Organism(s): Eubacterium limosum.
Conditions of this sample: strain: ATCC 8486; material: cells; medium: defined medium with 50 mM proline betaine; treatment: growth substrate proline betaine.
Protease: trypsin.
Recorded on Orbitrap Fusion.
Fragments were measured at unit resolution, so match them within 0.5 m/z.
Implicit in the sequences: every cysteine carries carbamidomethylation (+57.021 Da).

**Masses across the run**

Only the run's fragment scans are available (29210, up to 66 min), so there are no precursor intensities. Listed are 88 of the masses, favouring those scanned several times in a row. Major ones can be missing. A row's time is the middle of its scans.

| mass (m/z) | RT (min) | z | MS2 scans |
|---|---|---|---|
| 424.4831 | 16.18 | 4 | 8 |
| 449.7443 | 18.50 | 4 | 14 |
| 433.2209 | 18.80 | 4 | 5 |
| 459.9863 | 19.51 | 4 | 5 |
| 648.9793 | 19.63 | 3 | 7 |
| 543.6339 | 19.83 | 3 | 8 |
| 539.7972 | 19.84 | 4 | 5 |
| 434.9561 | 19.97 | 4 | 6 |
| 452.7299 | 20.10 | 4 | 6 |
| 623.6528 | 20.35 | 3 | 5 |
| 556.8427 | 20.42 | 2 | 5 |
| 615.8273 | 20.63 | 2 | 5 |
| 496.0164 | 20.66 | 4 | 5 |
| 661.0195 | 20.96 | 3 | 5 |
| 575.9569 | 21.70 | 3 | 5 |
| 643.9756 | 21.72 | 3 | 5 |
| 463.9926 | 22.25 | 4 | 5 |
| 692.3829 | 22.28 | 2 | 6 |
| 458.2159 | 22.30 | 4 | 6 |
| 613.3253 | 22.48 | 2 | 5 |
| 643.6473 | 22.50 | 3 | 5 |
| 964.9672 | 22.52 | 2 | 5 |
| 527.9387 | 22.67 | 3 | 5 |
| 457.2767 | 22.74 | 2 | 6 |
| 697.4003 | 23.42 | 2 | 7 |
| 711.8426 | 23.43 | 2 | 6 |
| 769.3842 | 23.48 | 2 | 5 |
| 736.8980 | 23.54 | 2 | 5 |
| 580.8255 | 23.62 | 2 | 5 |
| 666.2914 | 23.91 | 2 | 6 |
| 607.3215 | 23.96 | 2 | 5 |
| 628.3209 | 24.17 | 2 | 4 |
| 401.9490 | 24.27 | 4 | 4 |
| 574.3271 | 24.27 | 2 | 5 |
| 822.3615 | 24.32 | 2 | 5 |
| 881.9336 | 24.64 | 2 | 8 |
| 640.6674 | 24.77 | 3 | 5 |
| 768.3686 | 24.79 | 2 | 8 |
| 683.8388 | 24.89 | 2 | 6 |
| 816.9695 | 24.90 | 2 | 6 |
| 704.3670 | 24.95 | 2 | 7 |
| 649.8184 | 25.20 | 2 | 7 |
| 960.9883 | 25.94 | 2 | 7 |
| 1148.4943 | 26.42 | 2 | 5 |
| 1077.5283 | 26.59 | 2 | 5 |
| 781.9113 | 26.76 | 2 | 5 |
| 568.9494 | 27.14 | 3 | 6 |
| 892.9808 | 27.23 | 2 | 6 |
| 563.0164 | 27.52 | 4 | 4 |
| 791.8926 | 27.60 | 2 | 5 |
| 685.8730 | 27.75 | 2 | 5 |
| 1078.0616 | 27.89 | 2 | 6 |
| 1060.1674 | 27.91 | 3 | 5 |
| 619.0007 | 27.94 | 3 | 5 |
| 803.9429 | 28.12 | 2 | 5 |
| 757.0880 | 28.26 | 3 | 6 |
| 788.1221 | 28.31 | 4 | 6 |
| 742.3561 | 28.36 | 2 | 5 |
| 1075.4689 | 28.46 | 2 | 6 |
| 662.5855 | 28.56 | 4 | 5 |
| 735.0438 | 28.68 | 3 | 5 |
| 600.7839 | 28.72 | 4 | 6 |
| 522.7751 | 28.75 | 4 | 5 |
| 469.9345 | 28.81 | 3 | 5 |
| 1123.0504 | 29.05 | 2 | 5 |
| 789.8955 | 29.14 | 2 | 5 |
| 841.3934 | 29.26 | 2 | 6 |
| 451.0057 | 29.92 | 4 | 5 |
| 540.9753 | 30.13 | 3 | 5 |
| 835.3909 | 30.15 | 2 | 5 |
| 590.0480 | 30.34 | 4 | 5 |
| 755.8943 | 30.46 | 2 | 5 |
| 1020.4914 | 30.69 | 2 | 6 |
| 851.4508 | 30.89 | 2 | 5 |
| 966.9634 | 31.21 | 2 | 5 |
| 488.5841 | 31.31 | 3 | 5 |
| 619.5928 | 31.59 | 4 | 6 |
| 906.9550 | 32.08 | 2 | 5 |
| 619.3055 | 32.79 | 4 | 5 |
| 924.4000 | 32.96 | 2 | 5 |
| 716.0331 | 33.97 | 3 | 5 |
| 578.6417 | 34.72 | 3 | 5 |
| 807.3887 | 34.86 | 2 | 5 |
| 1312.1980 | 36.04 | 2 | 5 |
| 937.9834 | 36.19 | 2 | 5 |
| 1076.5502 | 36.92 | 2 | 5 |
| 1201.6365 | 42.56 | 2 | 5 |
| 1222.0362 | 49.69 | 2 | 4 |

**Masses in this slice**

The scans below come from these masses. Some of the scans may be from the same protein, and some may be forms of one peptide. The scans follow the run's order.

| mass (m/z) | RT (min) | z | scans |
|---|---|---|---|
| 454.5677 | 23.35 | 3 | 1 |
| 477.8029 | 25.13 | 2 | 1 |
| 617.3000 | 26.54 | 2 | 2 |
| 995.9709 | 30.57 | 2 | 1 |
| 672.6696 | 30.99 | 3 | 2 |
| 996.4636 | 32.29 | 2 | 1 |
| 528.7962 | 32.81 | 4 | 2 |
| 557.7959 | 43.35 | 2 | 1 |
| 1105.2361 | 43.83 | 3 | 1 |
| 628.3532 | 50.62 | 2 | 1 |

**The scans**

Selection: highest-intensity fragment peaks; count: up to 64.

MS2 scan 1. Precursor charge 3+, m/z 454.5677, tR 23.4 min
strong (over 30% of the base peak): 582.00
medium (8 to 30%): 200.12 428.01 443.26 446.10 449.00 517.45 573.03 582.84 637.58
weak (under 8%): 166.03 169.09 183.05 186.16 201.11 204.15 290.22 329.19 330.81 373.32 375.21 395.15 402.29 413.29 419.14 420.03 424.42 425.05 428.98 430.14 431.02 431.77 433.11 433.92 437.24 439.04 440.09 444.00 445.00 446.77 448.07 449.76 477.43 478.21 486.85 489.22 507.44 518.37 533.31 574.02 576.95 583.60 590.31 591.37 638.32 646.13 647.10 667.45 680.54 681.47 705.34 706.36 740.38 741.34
Candidate peptides:
* AQEMLEAAGWKK (99%)
Peak identities: 183.05 b2-NH3, 200.12 b2, 330.81 y6²⁺, 449.00 precursor-H2O³⁺, 517.45 y9²⁺, 573.03 y10-H2O²⁺ or b5, 582.00 y10²⁺

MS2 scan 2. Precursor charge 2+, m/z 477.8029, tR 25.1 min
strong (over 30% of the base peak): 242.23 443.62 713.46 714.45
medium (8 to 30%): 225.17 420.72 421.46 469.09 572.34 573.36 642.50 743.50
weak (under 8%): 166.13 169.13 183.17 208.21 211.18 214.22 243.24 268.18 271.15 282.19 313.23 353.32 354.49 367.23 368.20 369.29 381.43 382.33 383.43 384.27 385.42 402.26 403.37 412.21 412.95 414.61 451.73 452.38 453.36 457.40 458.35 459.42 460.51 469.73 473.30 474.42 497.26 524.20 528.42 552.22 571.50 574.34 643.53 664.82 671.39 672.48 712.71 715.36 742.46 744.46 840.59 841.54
Candidate peptides:
* IQAALPTIK (99%)
Peak identities: 225.17 b2-NH3, 242.23 b2, 313.23 b3, 367.23 b4-NH3, 384.27 b4, 421.46 y8²⁺, 458.35 y4, 459.42 y4+i, 469.09 precursor-H2O²⁺, 497.26 b5, 571.50 y5, 642.50 y6, 643.53 y6+i, 713.46 y7, 714.45 y7+i, 841.54 y8

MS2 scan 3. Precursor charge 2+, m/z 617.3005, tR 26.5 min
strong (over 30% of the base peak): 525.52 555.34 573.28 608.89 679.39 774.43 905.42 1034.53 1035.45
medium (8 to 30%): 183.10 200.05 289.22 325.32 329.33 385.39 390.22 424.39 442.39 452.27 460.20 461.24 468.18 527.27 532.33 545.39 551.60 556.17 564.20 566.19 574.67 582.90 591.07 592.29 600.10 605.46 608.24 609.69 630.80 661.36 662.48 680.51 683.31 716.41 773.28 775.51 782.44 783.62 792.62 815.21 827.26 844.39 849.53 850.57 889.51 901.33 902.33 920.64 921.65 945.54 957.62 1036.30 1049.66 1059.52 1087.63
Candidate peptides:
* AQEMLEAAGWK (99%)
Peak identities: 183.10 b2-NH3, 200.05 b2, 390.22 y3, 460.20 b4, 461.24 y4, 532.33 y5, 555.34 b5-H2O, 556.17 b5-H2O+i, 573.28 b5, 608.24 precursor-H2O²⁺, 661.36 y6, 773.28 b7, 774.43 y7, 775.51 y7+i, 844.39 b8, 901.33 b9, 905.42 y8, 1034.53 y9, 1035.45 y9+i, 1059.52 a10, 1087.63 b10

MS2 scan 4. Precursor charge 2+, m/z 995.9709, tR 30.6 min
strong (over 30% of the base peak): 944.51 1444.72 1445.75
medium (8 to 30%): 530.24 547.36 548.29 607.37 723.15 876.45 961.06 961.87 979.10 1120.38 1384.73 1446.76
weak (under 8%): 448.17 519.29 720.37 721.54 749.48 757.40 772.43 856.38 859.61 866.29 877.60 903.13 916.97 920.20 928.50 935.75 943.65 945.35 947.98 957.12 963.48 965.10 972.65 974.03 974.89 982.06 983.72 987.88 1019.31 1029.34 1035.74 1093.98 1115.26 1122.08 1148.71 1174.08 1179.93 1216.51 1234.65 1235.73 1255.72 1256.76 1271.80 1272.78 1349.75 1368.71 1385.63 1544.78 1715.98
Candidate peptides:
* ADFNVPLNEDGVITDDTR (99%)
Peak identities: 448.17 b4, 519.29 a5, 530.24 b5-NH3, 547.36 b5, 548.29 b5+i, 607.37 y5, 720.37 y6, 723.15 y13²⁺, 757.40 b7, 772.43 y14²⁺, 876.45 y8, 877.60 y8+i, 903.13 y16²⁺, 1120.38 y10, 1216.51 y11-H2O, 1234.65 y11, 1235.73 y11+i, 1271.80 b12, 1384.73 b13, 1385.63 b13+i, 1444.72 y13, 1445.75 y13+i, 1715.98 b16

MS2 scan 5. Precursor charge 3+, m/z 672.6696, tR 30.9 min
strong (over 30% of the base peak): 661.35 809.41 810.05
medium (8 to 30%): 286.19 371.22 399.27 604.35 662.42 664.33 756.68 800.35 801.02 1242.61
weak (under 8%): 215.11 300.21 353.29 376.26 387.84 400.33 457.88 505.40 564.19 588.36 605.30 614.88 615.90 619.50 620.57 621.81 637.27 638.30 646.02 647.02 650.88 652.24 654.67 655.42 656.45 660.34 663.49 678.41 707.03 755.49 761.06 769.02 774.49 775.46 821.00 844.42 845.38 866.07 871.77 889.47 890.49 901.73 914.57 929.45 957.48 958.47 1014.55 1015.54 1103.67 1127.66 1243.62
Candidate peptides:
* VDAIPSDQMGLDIGVETQK (60%)
* VDAIPADQM(ox)GLDIGVETQK (30%)
The evidence is split between these peptides.
Peak identities for the first candidate: 215.11 b2, 286.19 b3, 371.22 a4, 376.26 y3, 387.84 y7²⁺, 399.27 b4, 400.33 b4+i, 505.40 y4, 604.35 y5, 605.30 y5+i, 621.81 b12²⁺, 661.35 y6, 662.42 y6+i, 678.41 b13²⁺, 707.03 b14²⁺, 756.68 b15²⁺, 774.49 y7, 775.46 y7+i, 800.35 y15-H2O²⁺, 809.41 y15²⁺, 821.00 b16²⁺, 866.07 y16²⁺, 889.47 y8, 890.49 y8+i, 901.73 y17²⁺, 957.48 b9, 958.47 b9+i, 1014.55 b10, 1015.54 b10+i, 1127.66 b11, 1242.61 b12, 1243.62 b12+i

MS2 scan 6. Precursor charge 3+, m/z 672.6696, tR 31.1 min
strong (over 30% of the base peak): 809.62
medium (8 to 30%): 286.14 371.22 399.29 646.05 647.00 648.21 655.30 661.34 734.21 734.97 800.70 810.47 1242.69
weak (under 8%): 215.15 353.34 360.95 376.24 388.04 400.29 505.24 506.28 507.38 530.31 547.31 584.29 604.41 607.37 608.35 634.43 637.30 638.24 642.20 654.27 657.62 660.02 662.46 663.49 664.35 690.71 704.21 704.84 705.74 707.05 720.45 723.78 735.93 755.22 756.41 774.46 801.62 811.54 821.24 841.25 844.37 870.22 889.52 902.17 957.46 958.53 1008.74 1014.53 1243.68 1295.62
Candidate peptides:
* VDAIPADQM(ox)GLDIGVETQK (55%)
* VDAIPSDQMGLDIGVETQK (40%)
The evidence is split between these peptides.
Peak identities for the first candidate: 215.15 b2, 286.14 b3, 371.22 a4, 376.24 y3, 399.29 b4, 400.29 b4+i, 505.24 y4, 530.31 y10²⁺, 604.41 y5, 661.34 y6, 662.46 y6+i, 707.05 b14²⁺, 774.46 y7, 800.70 y15-H2O²⁺, 809.62 y15²⁺, 889.52 y8, 957.46 b9, 958.53 b9+i, 1014.53 b10, 1242.69 b12, 1243.68 b12+i

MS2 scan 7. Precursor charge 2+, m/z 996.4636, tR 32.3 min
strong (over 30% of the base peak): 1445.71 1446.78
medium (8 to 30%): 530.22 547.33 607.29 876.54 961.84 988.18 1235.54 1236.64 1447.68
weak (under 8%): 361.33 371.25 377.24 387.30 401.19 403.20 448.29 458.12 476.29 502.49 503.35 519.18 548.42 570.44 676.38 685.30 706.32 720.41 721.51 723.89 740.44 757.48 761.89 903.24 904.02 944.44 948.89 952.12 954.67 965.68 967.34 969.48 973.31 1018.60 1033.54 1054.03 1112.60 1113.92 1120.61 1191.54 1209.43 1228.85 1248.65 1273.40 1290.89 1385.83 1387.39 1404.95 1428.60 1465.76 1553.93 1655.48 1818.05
Against scan 4, this peptide measures about 0.99 Da heavier. Recurring here: that scan's b4, b5, b7, y5, y6, y8 and y10.
Candidate peptides:
* ADFNVPLN(deam)EDGVITDDTR (98%)
Peak identities: 448.29 b4, 530.22 b5-NH3, 547.33 b5, 548.42 b5+i, 607.29 y5, 720.41 y6, 740.44 b7-NH3, 757.48 b7, 876.54 y8, 1120.61 y10, 1235.54 y11, 1385.83 b13, 1445.71 y13, 1446.78 y13+i

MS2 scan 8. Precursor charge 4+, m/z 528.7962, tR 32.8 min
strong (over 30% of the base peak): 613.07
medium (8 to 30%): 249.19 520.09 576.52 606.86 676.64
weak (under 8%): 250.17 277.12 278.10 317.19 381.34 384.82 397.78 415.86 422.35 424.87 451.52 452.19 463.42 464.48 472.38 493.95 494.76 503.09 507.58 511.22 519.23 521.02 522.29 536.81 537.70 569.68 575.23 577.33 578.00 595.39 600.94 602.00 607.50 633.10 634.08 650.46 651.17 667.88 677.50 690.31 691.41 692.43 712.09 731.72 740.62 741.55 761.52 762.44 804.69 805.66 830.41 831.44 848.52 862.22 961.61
Candidate peptides:
* YILDQGASLILMSHLGRPK (99%)
Peak identities: 249.19 a2, 277.12 b2, 463.42 y8²⁺, 472.38 b9-H2O²⁺, 520.09 y9²⁺, 536.81 y15³⁺, 576.52 y10²⁺, 606.86 y17-H2O³⁺, 613.07 y17³⁺, 676.64 y12²⁺, 690.31 b6, 691.41 b6+i, 740.62 y14²⁺, 804.69 y15²⁺

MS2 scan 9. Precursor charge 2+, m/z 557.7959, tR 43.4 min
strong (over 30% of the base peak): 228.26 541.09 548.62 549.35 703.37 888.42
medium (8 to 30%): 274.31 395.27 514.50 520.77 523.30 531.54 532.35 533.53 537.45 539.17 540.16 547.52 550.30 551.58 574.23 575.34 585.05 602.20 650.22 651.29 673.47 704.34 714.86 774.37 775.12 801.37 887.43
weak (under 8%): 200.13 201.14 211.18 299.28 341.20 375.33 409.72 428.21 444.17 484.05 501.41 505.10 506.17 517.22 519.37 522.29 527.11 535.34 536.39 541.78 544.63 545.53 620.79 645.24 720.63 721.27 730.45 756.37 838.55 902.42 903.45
Candidate peptides:
* INIAEGDQVR (99%)
Peak identities: 200.13 a2, 211.18 b2-NH3, 228.26 b2, 274.31 y2, 341.20 b3, 395.27 b4-NH3, 501.41 y9²⁺, 517.22 y4, 523.30 b5-H2O, 541.09 b5, 548.62 precursor-H2O²⁺, 574.23 y5, 703.37 y6, 704.34 y6+i, 756.37 y7-H2O, 774.37 y7, 887.43 y8

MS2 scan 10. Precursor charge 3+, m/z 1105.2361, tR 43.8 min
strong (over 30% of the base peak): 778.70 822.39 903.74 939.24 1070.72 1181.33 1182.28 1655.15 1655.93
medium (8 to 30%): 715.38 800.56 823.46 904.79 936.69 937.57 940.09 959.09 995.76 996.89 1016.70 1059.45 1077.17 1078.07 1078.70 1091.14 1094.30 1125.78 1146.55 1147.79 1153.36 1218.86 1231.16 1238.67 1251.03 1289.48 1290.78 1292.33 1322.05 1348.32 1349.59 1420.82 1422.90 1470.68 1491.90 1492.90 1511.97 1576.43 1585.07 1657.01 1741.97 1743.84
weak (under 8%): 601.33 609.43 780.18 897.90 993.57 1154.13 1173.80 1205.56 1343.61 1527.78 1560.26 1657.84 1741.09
Candidate peptides:
* QAIIDSVLLGEGQLAYSPLQAGPYNNPDIEK (90%)
Peak identities: 601.33 y5, 609.43 y11²⁺, 715.38 y6, 778.70 y14²⁺, 822.39 y15²⁺ or b8-H2O, 903.74 y16²⁺, 939.24 y17²⁺, 993.57 b10-NH3, 995.76 y18²⁺, 1059.45 y19²⁺, 1146.55 y10, 1181.33 y22²⁺, 1343.61 y25²⁺, 1348.32 b26-H2O²⁺, 1420.82 b14-NH3, 1741.09 b17-H2O

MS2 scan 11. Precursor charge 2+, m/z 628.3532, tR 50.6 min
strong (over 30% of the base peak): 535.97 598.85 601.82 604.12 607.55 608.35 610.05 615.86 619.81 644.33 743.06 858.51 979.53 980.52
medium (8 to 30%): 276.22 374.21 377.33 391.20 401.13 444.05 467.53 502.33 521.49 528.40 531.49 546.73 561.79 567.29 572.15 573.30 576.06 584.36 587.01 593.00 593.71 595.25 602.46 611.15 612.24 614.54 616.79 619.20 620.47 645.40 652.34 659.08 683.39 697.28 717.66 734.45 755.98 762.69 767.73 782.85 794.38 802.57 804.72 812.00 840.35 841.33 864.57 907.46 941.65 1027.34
Candidate peptides:
* VDIANVAAQNLK (99%)
Peak identities: 374.21 y3, 502.33 y4, 521.49 y10²⁺, 573.30 y5, 595.25 b6-NH3, 612.24 b6, 619.20 precursor-H2O²⁺, 644.33 y6, 645.40 y6+i, 683.39 b7

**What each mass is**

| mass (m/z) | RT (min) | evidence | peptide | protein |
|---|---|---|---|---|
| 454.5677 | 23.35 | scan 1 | AQEMLEAAGWKK | Peptide ABC transporter substrate-binding protein (A0AAC9QZ41) |
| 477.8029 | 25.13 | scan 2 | IQAALPTIK | pgk |
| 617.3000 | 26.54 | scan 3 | AQEMLEAAGWK | Peptide ABC transporter substrate-binding protein (A0AAC9QZ41) |
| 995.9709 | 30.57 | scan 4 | ADFNVPLNEDGVITDDTR | pgk |
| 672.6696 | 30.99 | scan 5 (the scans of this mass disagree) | VDAIPSDQMGLDIGVETQK (uncertain) | pgk, if the peptide is right |
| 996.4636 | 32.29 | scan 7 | ADFNVPLN(deam)EDGVITDDTR | pgk |
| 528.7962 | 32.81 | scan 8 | YILDQGASLILMSHLGRPK | pgk |
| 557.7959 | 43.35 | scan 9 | INIAEGDQVR | Peptide ABC transporter substrate-binding protein (A0AAC9QZ41) |
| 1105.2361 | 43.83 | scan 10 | QAIIDSVLLGEGQLAYSPLQAGPYNNPDIEK | Peptide ABC transporter substrate-binding protein (A0AAC9QZ41) |
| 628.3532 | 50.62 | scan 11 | VDIANVAAQNLK | Peptide ABC transporter substrate-binding protein (A0AAC9QZ41) |

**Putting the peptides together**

- Scans 1, 3, 9, 10 and 11: 5 peptides of Peptide ABC transporter substrate-binding protein (B2M23_02600, A0AAC9QZ41). These scans cover residues 297-327, 335-346 and 363-384 of its 515 residues.
- Scans 2, 4, 7 and 8: 3 peptides of Phosphoglycerate kinase (pgk, A0AAC9QQX7). These scans cover residues 19-64 of its 395 residues. Scans 5 and 6 may belong here too.